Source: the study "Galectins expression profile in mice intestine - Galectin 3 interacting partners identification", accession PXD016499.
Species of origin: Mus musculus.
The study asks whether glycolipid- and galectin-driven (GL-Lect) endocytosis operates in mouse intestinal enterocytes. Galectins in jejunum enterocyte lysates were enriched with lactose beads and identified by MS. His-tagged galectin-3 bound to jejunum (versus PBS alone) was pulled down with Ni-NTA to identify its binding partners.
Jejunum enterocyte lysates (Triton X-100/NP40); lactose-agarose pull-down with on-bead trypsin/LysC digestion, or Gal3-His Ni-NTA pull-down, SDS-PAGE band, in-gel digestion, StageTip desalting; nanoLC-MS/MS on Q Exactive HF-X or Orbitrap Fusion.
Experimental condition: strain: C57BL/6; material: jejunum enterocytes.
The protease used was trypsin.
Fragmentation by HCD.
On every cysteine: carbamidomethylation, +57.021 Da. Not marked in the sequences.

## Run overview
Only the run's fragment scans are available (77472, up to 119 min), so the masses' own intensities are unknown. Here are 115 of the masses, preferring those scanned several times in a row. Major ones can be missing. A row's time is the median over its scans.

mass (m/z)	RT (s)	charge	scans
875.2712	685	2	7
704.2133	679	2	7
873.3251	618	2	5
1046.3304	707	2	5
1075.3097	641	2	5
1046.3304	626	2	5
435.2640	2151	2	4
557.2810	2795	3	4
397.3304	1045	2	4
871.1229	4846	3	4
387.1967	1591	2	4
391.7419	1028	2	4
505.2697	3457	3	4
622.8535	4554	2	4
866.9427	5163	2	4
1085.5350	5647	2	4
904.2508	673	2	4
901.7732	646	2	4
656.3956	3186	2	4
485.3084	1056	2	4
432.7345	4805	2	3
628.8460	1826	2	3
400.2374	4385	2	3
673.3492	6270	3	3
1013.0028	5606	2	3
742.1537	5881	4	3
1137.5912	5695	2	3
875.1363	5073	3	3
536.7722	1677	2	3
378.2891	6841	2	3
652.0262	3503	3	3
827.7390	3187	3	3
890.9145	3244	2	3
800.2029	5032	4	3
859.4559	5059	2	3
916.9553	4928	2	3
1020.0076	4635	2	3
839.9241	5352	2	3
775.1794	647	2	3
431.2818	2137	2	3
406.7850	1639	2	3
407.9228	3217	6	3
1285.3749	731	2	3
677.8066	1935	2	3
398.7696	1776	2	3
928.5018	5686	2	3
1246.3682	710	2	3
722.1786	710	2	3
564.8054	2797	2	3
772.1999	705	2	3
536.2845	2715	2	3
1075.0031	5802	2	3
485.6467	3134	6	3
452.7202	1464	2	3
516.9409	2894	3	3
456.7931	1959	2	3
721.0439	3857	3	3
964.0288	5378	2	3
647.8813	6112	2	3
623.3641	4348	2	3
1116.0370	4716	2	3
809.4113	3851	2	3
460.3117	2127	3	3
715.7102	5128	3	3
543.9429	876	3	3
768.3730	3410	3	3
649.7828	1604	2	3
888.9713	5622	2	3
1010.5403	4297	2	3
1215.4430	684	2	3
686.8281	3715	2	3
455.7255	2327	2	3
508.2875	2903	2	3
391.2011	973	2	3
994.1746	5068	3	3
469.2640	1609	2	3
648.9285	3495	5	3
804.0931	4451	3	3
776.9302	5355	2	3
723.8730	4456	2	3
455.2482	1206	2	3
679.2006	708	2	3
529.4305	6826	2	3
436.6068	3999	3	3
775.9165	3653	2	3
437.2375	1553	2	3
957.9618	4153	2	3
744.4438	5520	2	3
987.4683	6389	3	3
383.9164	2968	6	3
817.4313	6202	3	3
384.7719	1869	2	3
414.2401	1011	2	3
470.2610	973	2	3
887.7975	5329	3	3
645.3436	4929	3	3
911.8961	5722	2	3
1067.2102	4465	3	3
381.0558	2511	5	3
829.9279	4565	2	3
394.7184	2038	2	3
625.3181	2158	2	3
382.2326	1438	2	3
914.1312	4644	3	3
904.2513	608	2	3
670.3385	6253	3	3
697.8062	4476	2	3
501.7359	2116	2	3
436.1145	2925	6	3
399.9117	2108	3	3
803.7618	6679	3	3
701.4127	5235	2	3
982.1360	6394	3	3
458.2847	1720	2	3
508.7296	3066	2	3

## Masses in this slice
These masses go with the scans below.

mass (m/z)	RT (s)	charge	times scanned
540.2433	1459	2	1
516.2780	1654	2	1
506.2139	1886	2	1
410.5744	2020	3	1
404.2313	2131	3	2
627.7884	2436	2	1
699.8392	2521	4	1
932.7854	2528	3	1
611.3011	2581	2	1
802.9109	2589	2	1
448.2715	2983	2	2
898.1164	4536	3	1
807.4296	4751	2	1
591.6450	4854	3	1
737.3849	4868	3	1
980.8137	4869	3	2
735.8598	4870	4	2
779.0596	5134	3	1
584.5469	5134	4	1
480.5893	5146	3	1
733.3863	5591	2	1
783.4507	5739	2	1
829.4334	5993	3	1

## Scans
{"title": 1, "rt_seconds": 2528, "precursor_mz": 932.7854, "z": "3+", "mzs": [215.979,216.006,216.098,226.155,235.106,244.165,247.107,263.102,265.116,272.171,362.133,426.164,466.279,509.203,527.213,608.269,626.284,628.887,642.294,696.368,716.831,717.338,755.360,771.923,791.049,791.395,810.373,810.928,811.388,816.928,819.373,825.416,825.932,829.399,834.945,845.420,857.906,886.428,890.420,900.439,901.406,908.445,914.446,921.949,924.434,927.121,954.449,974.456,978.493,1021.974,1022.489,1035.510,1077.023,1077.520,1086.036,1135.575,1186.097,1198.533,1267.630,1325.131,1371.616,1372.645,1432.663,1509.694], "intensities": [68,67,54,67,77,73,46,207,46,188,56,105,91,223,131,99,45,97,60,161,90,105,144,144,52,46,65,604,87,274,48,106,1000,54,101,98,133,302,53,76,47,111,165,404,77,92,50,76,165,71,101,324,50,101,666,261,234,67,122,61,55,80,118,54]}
Explained peaks:
* 466.28 = y3+ +YRK
* 696.37 = y5+ +TE
* 811.39 = y6+ +D
* 974.46 = y7+ +Y
* 1198.53 = y9+ +SH
* 1432.66 = y11+ +PH
* 716.83 = y11++
* 829.40 = y13++ +PK
* 857.91 = y14++ +G
* 886.43 = y15++ +G
* 921.95 = y16++ +A
* 978.49 = y17++ +L
* 1035.51 = y18++ +N
* 1086.04 = y19++ +T
* 1135.58 = y20++ +V
* 1186.10 = y21++ +T
* 1267.63 = y22++ +Y
* 845.42 = y22+++
* 1325.13 = y23++ +D
* 263.10 = b2+ +FD
* 426.16 = b3+ +Y
* 527.21 = b4+ +T
* 626.28 = b5+ +V
* 954.45 = b8+ +TNL
* 1077.02 = y19-H2O++
* 1077.52 = y19-NH3++
* 509.20 = b4-H2O+
* 608.27 = b5-H2O+
* 791.40 = b15-NH3++
* 235.11 = a2+
* 927.12 = prec-NH3+++
* 216.10 = internal TN
* 226.16 = internal PK
* 247.11 = internal YT-H2O
* 265.12 = internal YT
* 717.34 = y11++ 13C
Shortlist:
#1 FDYTVTNLAGGPKPHSHYDTEYRK, 99%

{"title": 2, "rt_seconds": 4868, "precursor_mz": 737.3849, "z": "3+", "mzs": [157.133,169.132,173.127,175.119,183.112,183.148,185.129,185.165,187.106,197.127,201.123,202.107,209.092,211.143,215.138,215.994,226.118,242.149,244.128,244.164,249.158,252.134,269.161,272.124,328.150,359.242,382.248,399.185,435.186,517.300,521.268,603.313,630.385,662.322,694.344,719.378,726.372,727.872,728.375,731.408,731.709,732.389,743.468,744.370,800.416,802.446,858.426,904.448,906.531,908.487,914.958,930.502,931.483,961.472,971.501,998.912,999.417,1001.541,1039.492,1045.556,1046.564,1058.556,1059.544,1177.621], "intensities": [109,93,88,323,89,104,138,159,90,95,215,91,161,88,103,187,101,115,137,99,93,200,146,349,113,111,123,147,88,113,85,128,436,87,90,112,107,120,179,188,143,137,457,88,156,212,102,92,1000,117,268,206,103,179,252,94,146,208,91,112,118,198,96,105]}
Explained peaks:
* 175.12 = y1+ +R
* 359.24 = y3+ +LA
* 603.31 = y5+ +ED
* 731.41 = y6+ +K
* 802.45 = y7+ +A
* 930.50 = y8+ +Q
* 1058.56 = y9+ +Q
* 800.42 = y14++
* 914.96 = y16++ +ND
* 971.50 = y17++ +L
* 269.16 = b2+ +[Delta:H(2)C(2)]-NK
* 382.25 = b3+ +L
* 1039.49 = b9+
* 521.27 = y9-NH3++
* 252.13 = b2-NH3+
* 183.11 = b3-NH3++
* 731.71 = prec-NH3+++
Shortlist:
#1 [Delta:H(2)C(2)]-NKLNDLEDALQQAKEDLAR, 85%

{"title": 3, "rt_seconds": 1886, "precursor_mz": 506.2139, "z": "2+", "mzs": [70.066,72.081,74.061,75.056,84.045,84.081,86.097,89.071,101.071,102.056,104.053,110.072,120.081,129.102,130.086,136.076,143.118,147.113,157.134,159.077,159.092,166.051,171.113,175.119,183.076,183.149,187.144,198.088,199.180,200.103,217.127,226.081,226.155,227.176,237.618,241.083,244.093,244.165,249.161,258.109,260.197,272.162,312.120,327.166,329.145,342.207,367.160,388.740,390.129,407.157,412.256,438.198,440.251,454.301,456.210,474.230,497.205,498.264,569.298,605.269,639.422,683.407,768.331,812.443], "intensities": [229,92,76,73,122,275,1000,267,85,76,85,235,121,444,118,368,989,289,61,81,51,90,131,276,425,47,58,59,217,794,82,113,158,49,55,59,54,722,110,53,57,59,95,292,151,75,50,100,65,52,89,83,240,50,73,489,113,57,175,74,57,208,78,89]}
Explained peaks:
* 175.12 = y1+ +R
* 474.23 = y4+ +PSD
* 237.62 = y4++
* 605.27 = y5+ +M
* 768.33 = y6+ +Y
* 244.09 = b2+ +QD
* 407.16 = b3+ +Y
* 226.08 = b2-H2O+
* 390.13 = b3-NH3+
* 101.07 = a1+
* 497.21 = prec-H2O++
* 70.07 = P immonium
* 84.05 = Q-NH3 immonium
* 104.05 = M immonium
* 136.08 = Y immonium
Shortlist:
#1 QDYMPSDR, 98%

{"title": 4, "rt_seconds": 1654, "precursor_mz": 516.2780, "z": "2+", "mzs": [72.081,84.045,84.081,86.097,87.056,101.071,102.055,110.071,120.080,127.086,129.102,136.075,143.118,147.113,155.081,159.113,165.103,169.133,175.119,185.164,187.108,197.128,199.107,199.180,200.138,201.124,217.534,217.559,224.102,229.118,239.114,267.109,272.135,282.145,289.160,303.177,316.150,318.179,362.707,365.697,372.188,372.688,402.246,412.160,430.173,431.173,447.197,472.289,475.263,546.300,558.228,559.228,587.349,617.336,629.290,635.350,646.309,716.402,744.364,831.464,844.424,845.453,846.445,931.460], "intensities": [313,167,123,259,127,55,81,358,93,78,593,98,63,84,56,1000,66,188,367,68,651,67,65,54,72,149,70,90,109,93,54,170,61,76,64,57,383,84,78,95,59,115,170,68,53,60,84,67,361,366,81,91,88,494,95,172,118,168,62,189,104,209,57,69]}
Explained peaks:
* 175.12 = y1+ +R
* 475.26 = y5+
* 546.30 = y6+ +A
* 617.34 = y7+ +A
* 716.40 = y8+ +V
* 845.45 = y9+ +E
* 187.11 = b2+ +SV
* 316.15 = b3+ +E
* 159.11 = a2+
* 201.12 = internal VE-CO
* 229.12 = internal VE
* 72.08 = V immonium
* 84.05 = E-H2O immonium
* 102.06 = E immonium
Shortlist:
#1 SVEVAAGATAR, 99%

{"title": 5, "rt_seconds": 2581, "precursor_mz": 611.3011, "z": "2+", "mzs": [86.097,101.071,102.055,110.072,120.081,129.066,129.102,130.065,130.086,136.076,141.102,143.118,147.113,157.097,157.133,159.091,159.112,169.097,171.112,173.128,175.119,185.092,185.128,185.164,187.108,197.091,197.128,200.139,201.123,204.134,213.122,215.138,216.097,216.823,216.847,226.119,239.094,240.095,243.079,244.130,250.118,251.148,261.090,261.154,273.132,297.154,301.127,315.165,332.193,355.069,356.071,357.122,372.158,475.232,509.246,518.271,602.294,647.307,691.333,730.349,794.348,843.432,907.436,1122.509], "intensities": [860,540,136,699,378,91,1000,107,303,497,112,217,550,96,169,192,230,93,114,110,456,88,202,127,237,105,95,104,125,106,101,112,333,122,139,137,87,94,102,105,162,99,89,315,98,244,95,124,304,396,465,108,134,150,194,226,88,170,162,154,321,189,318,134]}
Explained peaks:
* 147.11 = y1+ +K
* 261.15 = y2+ +N
* 332.19 = y3+ +A
* 518.27 = y4+ +W
* 647.31 = y5+ +E
* 794.35 = y6+ +M[Oxidation]
* 907.44 = y7+ +L
* 1122.51 = y9+ +SQ
* 187.11 = b2+ +VS
* 315.17 = b3+ +Q
* 129.10 = y1-H2O+
* 130.09 = y1-NH3+
* 244.13 = y2-NH3+
* 730.35 = y6-CH4SO+
* 843.43 = y7-CH4SO+
* 509.25 = y8-H2O++
* 169.10 = b2-H2O+
* 297.15 = b3-H2O+
* 159.11 = a2+
* 602.29 = prec-H2O++
* 86.10 = L/I immonium
* 101.07 = Q immonium
* 102.06 = E immonium
* 159.09 = W immonium
Shortlist:
#1 VSQLM[Oxidation]EWANK, 99%

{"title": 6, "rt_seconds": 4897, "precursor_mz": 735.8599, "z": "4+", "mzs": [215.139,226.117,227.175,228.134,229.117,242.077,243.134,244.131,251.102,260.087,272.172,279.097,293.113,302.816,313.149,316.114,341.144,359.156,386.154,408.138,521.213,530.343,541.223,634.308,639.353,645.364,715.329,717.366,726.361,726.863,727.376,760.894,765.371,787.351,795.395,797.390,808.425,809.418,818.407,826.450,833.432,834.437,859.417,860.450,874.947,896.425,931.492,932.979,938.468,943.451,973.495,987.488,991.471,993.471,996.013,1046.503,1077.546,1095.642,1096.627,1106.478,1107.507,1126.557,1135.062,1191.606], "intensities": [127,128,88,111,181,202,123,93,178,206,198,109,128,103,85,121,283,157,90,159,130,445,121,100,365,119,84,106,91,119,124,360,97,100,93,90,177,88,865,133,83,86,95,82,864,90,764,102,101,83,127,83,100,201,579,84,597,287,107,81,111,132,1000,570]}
Explained peaks:
* 530.34 = y5+
* 645.36 = y6+ +D
* 808.43 = y7+ +Y
* 639.35 = y11++
* 760.89 = y13++ +QD
* 818.41 = y14++ +D
* 874.95 = y15++ +I
* 931.49 = y16++ +L
* 996.01 = y17++ +E
* 1077.55 = y18++ +Y
* 1135.06 = y19++ +D
* 1191.61 = y20++ +I
* 316.11 = b3+ +AED
* 787.35 = b8+
* 987.49 = y17-NH3++
* 1126.56 = y19-NH3++
* 541.22 = b6-H2O+
* 215.14 = internal EL-CO
* 226.12 = internal GSV-H2O
* 227.18 = internal LI
* 228.13 = internal AGV
* 229.12 = internal ID
* 242.08 = internal DGS-H2O
* 243.13 = internal EL
* 244.13 = internal GSV
* 251.10 = internal DY-CO
* 260.09 = internal DGS
* 279.10 = internal DY
* 293.11 = internal YE
* 359.16 = internal DGSV
* 408.14 = internal DYE
Shortlist:
#1 AEDGSVIDYELIDQDARELYDAGVKR, 99%

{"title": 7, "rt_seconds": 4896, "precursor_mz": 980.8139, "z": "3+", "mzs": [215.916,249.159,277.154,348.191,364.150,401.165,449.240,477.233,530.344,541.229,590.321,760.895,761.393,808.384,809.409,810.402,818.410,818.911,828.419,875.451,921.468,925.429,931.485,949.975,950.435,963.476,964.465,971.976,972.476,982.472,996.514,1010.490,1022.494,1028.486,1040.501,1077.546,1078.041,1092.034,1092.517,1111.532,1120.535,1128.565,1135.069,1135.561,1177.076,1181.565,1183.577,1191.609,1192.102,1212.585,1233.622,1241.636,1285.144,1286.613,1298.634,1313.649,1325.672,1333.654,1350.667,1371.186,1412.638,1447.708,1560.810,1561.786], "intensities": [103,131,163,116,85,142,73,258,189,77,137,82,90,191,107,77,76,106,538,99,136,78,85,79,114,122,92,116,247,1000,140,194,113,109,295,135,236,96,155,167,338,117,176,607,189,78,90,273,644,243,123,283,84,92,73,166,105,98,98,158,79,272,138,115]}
Same neutral mass as scan 6, at another charge and at about the same time. The peaks in common include scan 6's y5+, y13++, y14++, y16++, y18++, y19++ and y20++.
Explained peaks:
* 530.34 = y5+
* 760.90 = y13++
* 818.41 = y14++ +D
* 931.49 = y16++ +LI
* 1077.55 = y18++ +YE
* 1135.07 = y19++ +D
* 1191.61 = y20++ +I
* 809.41 = y14-H2O++
* 541.23 = b6-H2O+
* 761.39 = y13++ 13C
* 818.91 = y14++ 13C
* 1078.04 = y18++ 13C
* 1192.10 = y20++ 13C
Shortlist:
#1 AEDGSVIDYELIDQDARELYDAGVKR, 90%

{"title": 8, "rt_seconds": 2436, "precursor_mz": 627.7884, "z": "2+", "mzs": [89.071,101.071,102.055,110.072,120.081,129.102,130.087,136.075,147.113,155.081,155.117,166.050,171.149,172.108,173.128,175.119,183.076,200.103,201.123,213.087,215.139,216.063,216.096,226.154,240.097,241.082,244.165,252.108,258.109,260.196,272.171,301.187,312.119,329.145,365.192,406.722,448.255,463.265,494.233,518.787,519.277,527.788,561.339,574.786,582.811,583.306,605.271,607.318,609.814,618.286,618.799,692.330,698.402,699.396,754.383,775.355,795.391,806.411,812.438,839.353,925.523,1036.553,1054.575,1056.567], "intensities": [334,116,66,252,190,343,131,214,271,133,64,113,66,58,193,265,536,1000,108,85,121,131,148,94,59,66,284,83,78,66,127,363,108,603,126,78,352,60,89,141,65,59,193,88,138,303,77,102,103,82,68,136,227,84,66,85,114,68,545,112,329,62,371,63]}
Explained peaks:
* 147.11 = y1+ +K
* 260.20 = y2+ +L
* 692.33 = y6+
* 839.35 = y7+ +M[Oxidation]
* 201.12 = b2+ +LS
* 129.10 = y1-H2O+
* 130.09 = y1-NH3+
* 173.13 = a2+
* 101.07 = Q immonium
Shortlist:
#1 LSSQM[Oxidation]ADDMLK, 90%
Apparently also in the isolation window: AQEINHLFGPK, 2+, precursor 627.34. Ions: b2+ 200.10, y2+ 244.17, y3+ 301.19, b3+ 329.15, y4+ 448.26, y5+ 561.34, y6+ 698.40, b7+ 806.41, y7+ 812.44, y8+ 925.52

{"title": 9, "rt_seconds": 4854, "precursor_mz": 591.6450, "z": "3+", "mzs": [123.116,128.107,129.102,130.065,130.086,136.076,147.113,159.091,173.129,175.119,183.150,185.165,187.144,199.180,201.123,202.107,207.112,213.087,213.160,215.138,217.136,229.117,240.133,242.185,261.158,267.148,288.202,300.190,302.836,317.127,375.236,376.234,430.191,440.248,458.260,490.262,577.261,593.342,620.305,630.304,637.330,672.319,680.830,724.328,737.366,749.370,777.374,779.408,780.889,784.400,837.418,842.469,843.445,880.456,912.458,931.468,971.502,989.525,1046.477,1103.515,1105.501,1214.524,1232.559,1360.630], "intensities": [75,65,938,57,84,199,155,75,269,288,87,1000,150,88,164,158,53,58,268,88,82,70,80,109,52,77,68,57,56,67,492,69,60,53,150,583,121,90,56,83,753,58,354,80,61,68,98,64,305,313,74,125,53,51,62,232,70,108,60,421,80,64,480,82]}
Explained peaks:
* 175.12 = y1+ +R
* 288.20 = y2+ +L
* 375.24 = y3+ +S
* 490.26 = y4+ +D
* 637.33 = y5+ +F
* 784.40 = y6+ +F
* 931.47 = y7+ +F
* 1103.52 = y9+ +GD
* 1232.56 = y10+ +E
* 680.83 = y11++ +K
* 737.37 = y12++ +L
* 780.89 = y13++ +S
* 213.16 = b2+ +VI
* 300.19 = b3+ +S
* 842.47 = b8+
* 989.53 = b9+ +F
* 620.31 = y5-NH3+
* 672.32 = y11-NH3++
* 185.17 = a2+
* 173.13 = internal IS-CO
* 201.12 = internal IS
* 242.19 = internal LK
* 430.19 = internal KEGD
* 458.26 = internal SLKE
Shortlist:
#1 VISLKEGDFFFDSLR, 99%

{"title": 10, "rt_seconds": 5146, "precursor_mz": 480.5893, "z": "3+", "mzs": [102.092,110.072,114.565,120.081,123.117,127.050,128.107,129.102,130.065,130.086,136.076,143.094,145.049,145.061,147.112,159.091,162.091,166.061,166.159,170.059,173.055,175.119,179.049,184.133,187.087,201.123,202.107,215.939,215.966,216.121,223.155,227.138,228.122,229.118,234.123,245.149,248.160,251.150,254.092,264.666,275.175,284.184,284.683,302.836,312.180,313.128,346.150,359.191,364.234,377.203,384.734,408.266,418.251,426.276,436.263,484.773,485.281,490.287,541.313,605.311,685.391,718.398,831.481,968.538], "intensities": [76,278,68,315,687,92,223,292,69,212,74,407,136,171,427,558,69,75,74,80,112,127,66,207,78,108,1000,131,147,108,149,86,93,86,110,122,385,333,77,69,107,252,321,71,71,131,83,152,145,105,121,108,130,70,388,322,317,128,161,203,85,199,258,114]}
Explained peaks:
* 147.11 = y1+ +K
* 248.16 = y2+ +T
* 377.20 = y3+ +E
* 490.29 = y4+ +I
* 605.31 = y5+ +D
* 718.40 = y6+ +L
* 831.48 = y7+ +L
* 968.54 = y8+ +H
* 484.77 = y8++
* 541.31 = y9++ +L
* 173.06 = b2+ +DG
* 129.10 = y1-H2O+
* 130.09 = y1-NH3+
* 359.19 = y3-H2O+
* 145.06 = a2+
* 364.23 = internal LHL
* 110.07 = H immonium
* 159.09 = W immonium
Shortlist:
#1 DGWLHLLDIETK, 99%

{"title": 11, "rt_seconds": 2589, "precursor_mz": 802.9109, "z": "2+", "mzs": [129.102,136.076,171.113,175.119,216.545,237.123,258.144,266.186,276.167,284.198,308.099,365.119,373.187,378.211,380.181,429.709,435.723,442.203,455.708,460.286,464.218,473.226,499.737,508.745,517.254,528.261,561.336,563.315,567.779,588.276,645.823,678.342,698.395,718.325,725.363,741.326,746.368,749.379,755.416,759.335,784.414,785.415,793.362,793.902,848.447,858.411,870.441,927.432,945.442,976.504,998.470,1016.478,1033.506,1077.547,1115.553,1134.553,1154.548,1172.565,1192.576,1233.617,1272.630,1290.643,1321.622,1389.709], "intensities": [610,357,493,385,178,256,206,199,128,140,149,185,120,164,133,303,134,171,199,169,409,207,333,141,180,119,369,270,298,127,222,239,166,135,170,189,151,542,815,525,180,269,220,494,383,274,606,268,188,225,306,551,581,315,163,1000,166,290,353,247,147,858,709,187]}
Explained peaks:
* 175.12 = y1+ +R
* 563.32 = y5+
* 678.34 = y6+ +D
* 749.38 = y7+ +A
* 848.45 = y8+ +V
* 976.50 = y9+ +Q
* 1077.55 = y10+ +T
* 1192.58 = y11+ +D
* 1321.62 = y12+ +E
* 725.36 = y13++ +K
* 284.20 = b2+ +[Acetyl]-LK
* 528.26 = b4+ +ED
* 588.28 = y11-NH3++
* 266.19 = b2-H2O+
* 793.90 = prec-H2O++
Shortlist:
#1 [Acetyl]-LKEDTQVADVTTSR, 85%

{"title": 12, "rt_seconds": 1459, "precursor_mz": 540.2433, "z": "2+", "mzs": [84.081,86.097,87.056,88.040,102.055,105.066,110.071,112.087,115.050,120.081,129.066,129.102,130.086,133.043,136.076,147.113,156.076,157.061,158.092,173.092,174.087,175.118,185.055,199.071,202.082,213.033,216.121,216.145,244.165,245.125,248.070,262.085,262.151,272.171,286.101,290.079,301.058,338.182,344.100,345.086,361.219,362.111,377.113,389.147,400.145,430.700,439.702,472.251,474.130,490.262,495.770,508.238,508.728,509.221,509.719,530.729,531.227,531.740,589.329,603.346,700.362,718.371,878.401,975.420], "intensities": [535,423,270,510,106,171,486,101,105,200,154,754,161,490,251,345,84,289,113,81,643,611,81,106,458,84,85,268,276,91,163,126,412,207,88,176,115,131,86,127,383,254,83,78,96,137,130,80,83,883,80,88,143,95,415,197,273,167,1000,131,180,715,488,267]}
Explained peaks:
* 175.12 = y1+ +R
* 262.15 = y2+ +S
* 361.22 = y3+ +V
* 490.26 = y4+ +E
* 589.33 = y5+ +V
* 718.37 = y6+ +E
* 878.40 = y7+ +C
* 439.70 = y7++
* 202.08 = b2+ +NS
* 362.11 = b3+ +C
* 158.09 = y1-NH3+
* 245.13 = y2-NH3+
* 472.25 = y4-H2O+
* 700.36 = y6-H2O+
* 430.70 = y7-H2O++
* 185.06 = b2-NH3+
* 344.10 = b3-H2O+
* 345.09 = b3-NH3+
* 474.13 = b4-NH3+
* 87.06 = a1+
* 174.09 = a2+
* 248.07 = internal SC
* 262.09 = internal CE-CO
* 290.08 = internal CE
* 377.11 = internal SCE
* 389.15 = internal CEV
* 102.06 = E immonium
* 112.09 = R-NH3 immonium
* 133.04 = C(cam) immonium
Shortlist:
#1 NSCEVEVSR, 99%

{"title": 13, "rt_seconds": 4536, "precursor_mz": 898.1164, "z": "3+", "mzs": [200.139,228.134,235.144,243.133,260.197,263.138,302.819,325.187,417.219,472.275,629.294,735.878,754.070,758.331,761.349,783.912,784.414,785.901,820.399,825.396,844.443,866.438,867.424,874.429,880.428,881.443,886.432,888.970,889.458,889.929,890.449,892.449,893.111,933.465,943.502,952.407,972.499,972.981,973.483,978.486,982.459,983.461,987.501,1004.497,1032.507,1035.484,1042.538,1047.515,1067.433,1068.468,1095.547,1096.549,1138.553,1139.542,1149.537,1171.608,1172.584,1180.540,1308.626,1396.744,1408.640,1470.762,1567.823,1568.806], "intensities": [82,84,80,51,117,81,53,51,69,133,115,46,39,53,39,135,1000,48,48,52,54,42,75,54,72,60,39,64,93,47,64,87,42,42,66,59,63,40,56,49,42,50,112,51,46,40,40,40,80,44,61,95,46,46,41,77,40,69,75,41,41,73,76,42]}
Explained peaks:
* 417.22 = y4+
* 629.29 = y6+ +PD
* 758.33 = y7+ +E
* 952.41 = y9+ +GH
* 1067.43 = y10+ +D
* 1180.54 = y11+ +L
* 1408.64 = y13+ +EV
* 761.35 = y14++ +L
* 844.44 = b7+
* 943.50 = b8+ +V
* 1171.61 = b10+ +VE
* 1032.51 = b18++
* 1138.55 = b20++ +PD
* 890.45 = b16-H2O++
* 892.45 = prec-NH3+++
Shortlist:
#1 RDVQTPFVVELEVLDGHEPDGGQR, 90%

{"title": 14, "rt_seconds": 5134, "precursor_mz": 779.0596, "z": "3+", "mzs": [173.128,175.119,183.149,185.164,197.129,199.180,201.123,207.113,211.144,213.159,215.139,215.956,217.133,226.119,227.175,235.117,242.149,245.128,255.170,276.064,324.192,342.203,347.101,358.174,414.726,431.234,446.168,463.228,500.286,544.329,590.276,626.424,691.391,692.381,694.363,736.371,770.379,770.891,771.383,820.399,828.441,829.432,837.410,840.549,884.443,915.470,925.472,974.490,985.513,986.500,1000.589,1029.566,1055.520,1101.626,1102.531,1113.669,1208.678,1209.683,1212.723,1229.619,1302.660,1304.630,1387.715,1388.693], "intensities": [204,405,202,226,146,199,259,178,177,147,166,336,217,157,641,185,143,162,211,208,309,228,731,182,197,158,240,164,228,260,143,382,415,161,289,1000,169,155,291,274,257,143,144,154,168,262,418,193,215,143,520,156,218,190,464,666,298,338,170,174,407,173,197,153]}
Explained peaks:
* 175.12 = y1+ +R
* 431.23 = y4+ +AQG
* 544.33 = y5+ +L
* 691.39 = y6+ +F
* 828.44 = y7+ +H
* 414.73 = y7++
* 915.47 = y8+ +S
* 1387.72 = y12+
* 694.36 = y12++
* 925.47 = y16++
* 1055.52 = y18++ +PY
* 736.37 = y19+++ +P
* 226.12 = b3+ +GAP
Shortlist:
#1 GAPPYPHIDPFDLSHFLAQGR, 90%

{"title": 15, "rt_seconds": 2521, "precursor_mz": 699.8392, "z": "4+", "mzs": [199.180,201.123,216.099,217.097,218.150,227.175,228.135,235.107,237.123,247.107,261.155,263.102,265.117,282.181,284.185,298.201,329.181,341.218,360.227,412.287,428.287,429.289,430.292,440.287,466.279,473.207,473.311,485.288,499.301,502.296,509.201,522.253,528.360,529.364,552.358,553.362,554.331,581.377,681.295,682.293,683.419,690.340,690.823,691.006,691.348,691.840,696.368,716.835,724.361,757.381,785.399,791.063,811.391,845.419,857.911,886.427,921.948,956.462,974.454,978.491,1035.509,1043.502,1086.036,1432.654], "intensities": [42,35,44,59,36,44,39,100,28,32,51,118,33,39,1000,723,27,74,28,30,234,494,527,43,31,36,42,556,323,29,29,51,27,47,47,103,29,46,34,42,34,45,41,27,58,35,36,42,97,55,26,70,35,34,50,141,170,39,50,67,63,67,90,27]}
The same neutral mass as scan 1, in a different charge state and at about the same time. Recurring here: scan 1's y11++, y14++, y15++, y16++, y17++, y18++, y19++ and y22+++.
Explained peaks:
* 466.28 = y3+ +YRK
* 696.37 = y5+ +TE
* 811.39 = y6+ +D
* 974.45 = y7+ +Y
* 1432.65 = y11+
* 716.84 = y11++
* 857.91 = y14++ +GPK
* 886.43 = y15++ +G
* 921.95 = y16++ +A
* 978.49 = y17++ +L
* 1035.51 = y18++ +N
* 1086.04 = y19++ +T
* 724.36 = y19+++
* 757.38 = y20+++ +V
* 791.06 = y21+++ +T
* 845.42 = y22+++ +Y
* 263.10 = b2+ +FD
* 509.20 = b4-H2O+
* 235.11 = a2+
Shortlist:
#1 FDYTVTNLAGGPKPHSHYDTEYRK, 99%

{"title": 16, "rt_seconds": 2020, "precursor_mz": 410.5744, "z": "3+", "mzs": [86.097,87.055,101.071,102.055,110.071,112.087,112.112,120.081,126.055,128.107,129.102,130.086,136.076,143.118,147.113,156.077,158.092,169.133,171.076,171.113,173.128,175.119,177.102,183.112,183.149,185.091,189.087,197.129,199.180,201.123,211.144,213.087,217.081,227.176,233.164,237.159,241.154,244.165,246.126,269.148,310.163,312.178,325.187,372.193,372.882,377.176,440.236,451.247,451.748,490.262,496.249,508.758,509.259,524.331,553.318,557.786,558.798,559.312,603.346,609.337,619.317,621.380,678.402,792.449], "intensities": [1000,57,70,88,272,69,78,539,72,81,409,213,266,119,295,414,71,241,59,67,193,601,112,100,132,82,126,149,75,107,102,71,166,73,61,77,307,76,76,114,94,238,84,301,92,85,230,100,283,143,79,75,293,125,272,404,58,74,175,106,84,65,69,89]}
Explained peaks:
* 175.12 = y1+ +R
* 312.18 = y2+ +H
* 524.33 = y4+ +IV
* 621.38 = y5+ +P
* 678.40 = y6+ +G
* 792.45 = y7+ +N
* 372.88 = y10+++ +PVQ
* 211.14 = b2+ +LP
* 609.34 = b6+
* 158.09 = y1-NH3+
* 183.15 = a2+
* 325.19 = internal PVQ
* 496.25 = internal PVQNG
* 86.10 = L/I immonium
* 87.06 = N immonium
* 101.07 = Q immonium
* 110.07 = H immonium
* 112.09 = R-NH3 immonium
Shortlist:
#1 LPVQNGPIVHR, 99%

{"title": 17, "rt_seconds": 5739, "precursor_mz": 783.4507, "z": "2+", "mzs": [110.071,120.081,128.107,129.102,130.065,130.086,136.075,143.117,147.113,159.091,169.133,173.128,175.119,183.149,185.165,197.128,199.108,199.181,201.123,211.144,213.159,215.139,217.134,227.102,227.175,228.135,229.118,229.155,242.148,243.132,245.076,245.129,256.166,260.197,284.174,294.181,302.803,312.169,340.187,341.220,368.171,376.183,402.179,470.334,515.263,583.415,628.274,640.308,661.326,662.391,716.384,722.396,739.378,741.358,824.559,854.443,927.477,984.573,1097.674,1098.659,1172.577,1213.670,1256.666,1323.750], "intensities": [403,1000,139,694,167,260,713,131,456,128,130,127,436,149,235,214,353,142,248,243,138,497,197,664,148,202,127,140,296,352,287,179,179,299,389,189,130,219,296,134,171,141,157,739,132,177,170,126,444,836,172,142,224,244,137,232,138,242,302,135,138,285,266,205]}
Explained peaks:
* 147.11 = y1+ +K
* 260.20 = y2+ +L
* 470.33 = y4+ +PL
* 583.42 = y5+ +L
* 824.56 = y7+ +QI
* 1097.67 = y9+ +LC
* 662.39 = y11++ +PE
* 243.13 = b2+ +LE
* 340.19 = b3+ +P
* 129.10 = y1-H2O+
* 130.09 = y1-NH3+
* 215.14 = a2+
* 402.18 = internal LCQ
* 515.26 = internal LCQI
* 628.27 = internal PELCQ
* 741.36 = internal PELCQI
Shortlist:
#1 LEPELCQILPLLK, 99%

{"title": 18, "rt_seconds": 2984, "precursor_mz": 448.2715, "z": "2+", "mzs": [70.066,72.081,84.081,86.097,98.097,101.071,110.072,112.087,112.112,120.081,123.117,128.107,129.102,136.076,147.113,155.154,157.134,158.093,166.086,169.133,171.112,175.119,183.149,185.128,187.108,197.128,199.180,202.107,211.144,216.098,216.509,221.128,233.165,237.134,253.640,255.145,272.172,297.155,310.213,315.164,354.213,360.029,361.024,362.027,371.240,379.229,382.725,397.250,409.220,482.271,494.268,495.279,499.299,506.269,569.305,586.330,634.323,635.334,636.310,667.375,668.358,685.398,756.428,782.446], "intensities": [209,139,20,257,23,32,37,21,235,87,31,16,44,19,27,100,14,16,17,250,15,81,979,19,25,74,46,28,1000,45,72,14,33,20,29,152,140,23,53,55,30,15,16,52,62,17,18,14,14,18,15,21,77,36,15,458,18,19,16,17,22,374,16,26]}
Explained peaks:
* 175.12 = y1+ +R
* 272.17 = y2+ +P
* 371.24 = y3+ +V
* 499.30 = y4+ +Q
* 586.33 = y5+ +S
* 685.40 = y6+ +V
* 211.14 = b2+ +[Delta:H(2)C(2)]-LA
* 310.21 = b3+ +V
* 158.09 = y1-NH3+
* 255.15 = y2-NH3+
* 354.21 = y3-NH3+
* 482.27 = y4-NH3+
* 569.31 = y5-NH3+
* 112.11 = a1+
* 183.15 = a2+
* 169.13 = internal VP-CO
* 171.11 = internal AV
* 187.11 = internal VS
* 197.13 = internal VP
* 216.10 = internal SQ
* 297.16 = internal VSQ-H2O
* 315.16 = internal VSQ
* 70.07 = P immonium
* 72.08 = V immonium
* 86.10 = L/I immonium
* 101.07 = Q immonium
* 112.09 = R-NH3 immonium
Shortlist:
#1 [Delta:H(2)C(2)]-LAVSQVPR, 85%

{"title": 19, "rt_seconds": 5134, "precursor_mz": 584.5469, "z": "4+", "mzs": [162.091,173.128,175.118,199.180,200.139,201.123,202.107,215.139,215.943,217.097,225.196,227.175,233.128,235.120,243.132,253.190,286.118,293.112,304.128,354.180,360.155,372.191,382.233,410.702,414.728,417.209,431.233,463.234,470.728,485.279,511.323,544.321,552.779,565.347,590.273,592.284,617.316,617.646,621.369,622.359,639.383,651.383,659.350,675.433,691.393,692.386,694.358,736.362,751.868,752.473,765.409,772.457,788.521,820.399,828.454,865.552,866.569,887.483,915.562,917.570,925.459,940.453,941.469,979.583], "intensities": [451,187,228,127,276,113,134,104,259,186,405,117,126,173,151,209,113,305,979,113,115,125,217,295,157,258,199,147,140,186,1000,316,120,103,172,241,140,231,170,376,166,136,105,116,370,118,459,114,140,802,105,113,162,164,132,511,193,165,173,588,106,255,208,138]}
Same neutral mass as scan 14, at another charge and at about the same time. The peaks in common include that scan's y4+, y5+, y6+, y7+, y7++, y12++, y16++ and y19+++.
Explained peaks:
* 175.12 = y1+ +R
* 431.23 = y4+ +AQG
* 544.32 = y5+ +L
* 691.39 = y6+ +F
* 828.45 = y7+ +H
* 414.73 = y7++
* 694.36 = y12++
* 463.23 = y12+++
* 751.87 = y13++ +D
* 925.46 = y16++ +PHI
* 617.32 = y16+++
* 736.36 = y19+++ +PPY
* 617.65 = y16+++ 13C
Shortlist:
#1 GAPPYPHIDPFDLSHFLAQGR, 90%

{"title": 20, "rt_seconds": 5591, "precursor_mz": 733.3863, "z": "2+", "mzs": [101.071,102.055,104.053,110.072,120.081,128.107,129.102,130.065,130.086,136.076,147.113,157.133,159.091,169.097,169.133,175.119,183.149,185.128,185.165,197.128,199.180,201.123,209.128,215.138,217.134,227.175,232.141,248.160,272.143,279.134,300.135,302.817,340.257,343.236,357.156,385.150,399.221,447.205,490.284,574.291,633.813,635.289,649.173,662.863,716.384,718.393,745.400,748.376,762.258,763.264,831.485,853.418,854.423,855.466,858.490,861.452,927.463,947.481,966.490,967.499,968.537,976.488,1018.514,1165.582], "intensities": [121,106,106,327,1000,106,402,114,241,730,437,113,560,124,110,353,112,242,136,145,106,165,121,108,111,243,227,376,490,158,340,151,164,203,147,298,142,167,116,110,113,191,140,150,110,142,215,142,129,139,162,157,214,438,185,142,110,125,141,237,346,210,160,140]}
Relative to scan 10, this peptide measures about 26.01 Da heavier. Recurring here: that scan's y1+, y2+, y4+, y6+, y7+ and y8+.
Explained peaks:
* 147.11 = y1+ +K
* 248.16 = y2+ +T
* 490.28 = y4+ +IE
* 718.39 = y6+ +LD
* 831.49 = y7+ +L
* 968.54 = y8+ +H
* 662.86 = y11++ +GWL
* 385.15 = b3+ +[Delta:H(2)C(2)]-DGW
* 635.29 = b5+ +LH
* 748.38 = b6+ +L
* 861.45 = b7+ +L
* 976.49 = b8+ +D
* 129.10 = y1-H2O+
* 130.09 = y1-NH3+
* 357.16 = a3+
* 102.06 = E immonium
* 110.07 = H immonium
* 159.09 = W immonium
Shortlist:
#1 [Delta:H(2)C(2)]-DGWLHLLDIETK, 80%

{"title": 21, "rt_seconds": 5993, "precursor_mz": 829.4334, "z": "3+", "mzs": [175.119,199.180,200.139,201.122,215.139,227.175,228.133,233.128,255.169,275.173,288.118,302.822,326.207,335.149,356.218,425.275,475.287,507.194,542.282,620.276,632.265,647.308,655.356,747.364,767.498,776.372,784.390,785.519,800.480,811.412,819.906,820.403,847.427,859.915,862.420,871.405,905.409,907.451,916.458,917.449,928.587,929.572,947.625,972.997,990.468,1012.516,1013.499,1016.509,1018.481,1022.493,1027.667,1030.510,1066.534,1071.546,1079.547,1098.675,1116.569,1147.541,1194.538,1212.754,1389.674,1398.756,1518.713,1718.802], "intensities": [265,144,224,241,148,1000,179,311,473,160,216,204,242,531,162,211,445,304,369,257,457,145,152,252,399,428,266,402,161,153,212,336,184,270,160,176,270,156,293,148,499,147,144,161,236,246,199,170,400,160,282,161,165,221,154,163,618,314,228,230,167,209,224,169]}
Explained peaks:
* 175.12 = y1+ +R
* 335.15 = y2+ +C
* 507.19 = y4+ +GD
* 620.28 = y5+ +L
* 776.37 = y7+ +GV
* 905.41 = y8+ +E
* 1018.48 = y9+ +L
* 1147.54 = y10+ +E
* 1389.67 = y12+ +NK
* 1518.71 = y13+ +E
* 1718.80 = y15+ +TV
* 859.92 = y15++
* 916.46 = y16++ +I
* 973.00 = y17++ +I
* 1030.51 = y18++ +D
* 1116.57 = y20++ +TA
* 255.17 = b2+ +[Acetyl]-LV
* 356.22 = b3+ +T
* 542.28 = b5+ +AD
* 655.36 = b6+ +I
* 907.45 = y16-H2O++
* 227.18 = a2+
* 201.12 = internal VT
* 215.14 = internal IT
* 288.12 = internal TAD
Shortlist:
#1 [Acetyl]-LVTADIITVENKELEGVLGDCR, 85%

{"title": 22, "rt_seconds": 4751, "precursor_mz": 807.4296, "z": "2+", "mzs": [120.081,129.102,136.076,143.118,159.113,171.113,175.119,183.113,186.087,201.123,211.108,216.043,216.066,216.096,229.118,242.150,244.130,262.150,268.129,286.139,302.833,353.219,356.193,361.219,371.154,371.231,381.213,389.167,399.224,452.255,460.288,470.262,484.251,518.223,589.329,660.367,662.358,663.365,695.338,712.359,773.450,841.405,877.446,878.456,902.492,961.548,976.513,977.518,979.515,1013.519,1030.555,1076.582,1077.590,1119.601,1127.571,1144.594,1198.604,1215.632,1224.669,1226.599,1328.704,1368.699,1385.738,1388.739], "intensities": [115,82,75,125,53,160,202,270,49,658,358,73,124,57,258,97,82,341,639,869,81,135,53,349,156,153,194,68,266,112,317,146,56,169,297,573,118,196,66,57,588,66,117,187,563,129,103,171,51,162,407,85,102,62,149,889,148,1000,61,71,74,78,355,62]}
Explained peaks: no assignments
Shortlist: unidentified

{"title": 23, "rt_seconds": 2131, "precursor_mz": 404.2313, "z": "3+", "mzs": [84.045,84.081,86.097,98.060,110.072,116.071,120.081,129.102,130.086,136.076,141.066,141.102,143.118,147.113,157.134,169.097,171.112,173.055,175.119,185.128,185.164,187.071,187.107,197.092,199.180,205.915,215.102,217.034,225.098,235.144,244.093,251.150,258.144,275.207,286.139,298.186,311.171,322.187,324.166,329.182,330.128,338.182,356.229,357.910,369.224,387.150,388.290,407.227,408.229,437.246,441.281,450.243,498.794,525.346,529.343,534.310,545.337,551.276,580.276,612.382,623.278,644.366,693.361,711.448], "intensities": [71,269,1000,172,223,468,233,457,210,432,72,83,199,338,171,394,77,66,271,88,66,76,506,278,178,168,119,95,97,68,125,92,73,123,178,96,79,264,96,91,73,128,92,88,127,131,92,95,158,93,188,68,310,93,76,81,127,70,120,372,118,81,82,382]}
Explained peaks:
* 147.11 = y1+ +K
* 275.21 = y2+ +K
* 388.29 = y3+ +L
* 525.35 = y4+ +H
* 612.38 = y5+ +S
* 711.45 = y6+ +V
* 356.23 = y6++
* 441.28 = y8++ +GI
* 498.79 = y9++ +D
* 534.31 = y10++ +A
* 215.10 = b2+ +[Acetyl]-TA
* 330.13 = b3+ +D
* 387.15 = b4+ +G
* 129.10 = y1-H2O+
* 130.09 = y1-NH3+
* 197.09 = b2-H2O+
* 116.07 = a1+
* 187.11 = a2+
* 143.12 = internal GI-CO
* 171.11 = internal GI
* 173.06 = internal DG
* 187.07 = internal AD
* 225.10 = internal SH
* 244.09 = internal ADG
* 251.15 = internal HL
* 286.14 = internal DGI
* 324.17 = internal VSH
* 338.18 = internal SHL
* 437.25 = internal IVSH
* 84.08 = K-NH3 immonium
* 86.10 = L/I immonium
* 110.07 = H immonium
Shortlist:
#1 [Acetyl]-TADGIVSHLKK, 90%

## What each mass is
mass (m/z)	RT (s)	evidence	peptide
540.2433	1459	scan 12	NSCEVEVSR
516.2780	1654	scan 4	SVEVAAGATAR
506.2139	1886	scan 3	QDYMPSDR
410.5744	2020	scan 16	LPVQNGPIVHR
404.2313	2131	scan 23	[Acetyl]-TADGIVSHLKK
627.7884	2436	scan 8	LSSQM[Oxidation]ADDMLK
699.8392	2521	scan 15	FDYTVTNLAGGPKPHSHYDTEYRK
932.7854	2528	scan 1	FDYTVTNLAGGPKPHSHYDTEYRK
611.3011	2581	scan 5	VSQLM[Oxidation]EWANK
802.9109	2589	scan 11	[Acetyl]-LKEDTQVADVTTSR
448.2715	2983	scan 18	[Delta:H(2)C(2)]-LAVSQVPR
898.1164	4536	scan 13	RDVQTPFVVELEVLDGHEPDGGQR
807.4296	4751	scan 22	unknown
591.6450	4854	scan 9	VISLKEGDFFFDSLR
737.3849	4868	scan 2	[Delta:H(2)C(2)]-NKLNDLEDALQQAKEDLAR
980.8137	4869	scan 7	AEDGSVIDYELIDQDARELYDAGVKR
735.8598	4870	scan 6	AEDGSVIDYELIDQDARELYDAGVKR
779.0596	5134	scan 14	GAPPYPHIDPFDLSHFLAQGR
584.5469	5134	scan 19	GAPPYPHIDPFDLSHFLAQGR
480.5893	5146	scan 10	DGWLHLLDIETK
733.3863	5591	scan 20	[Delta:H(2)C(2)]-DGWLHLLDIETK (uncertain)
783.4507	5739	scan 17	LEPELCQILPLLK
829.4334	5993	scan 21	[Acetyl]-LVTADIITVENKELEGVLGDCR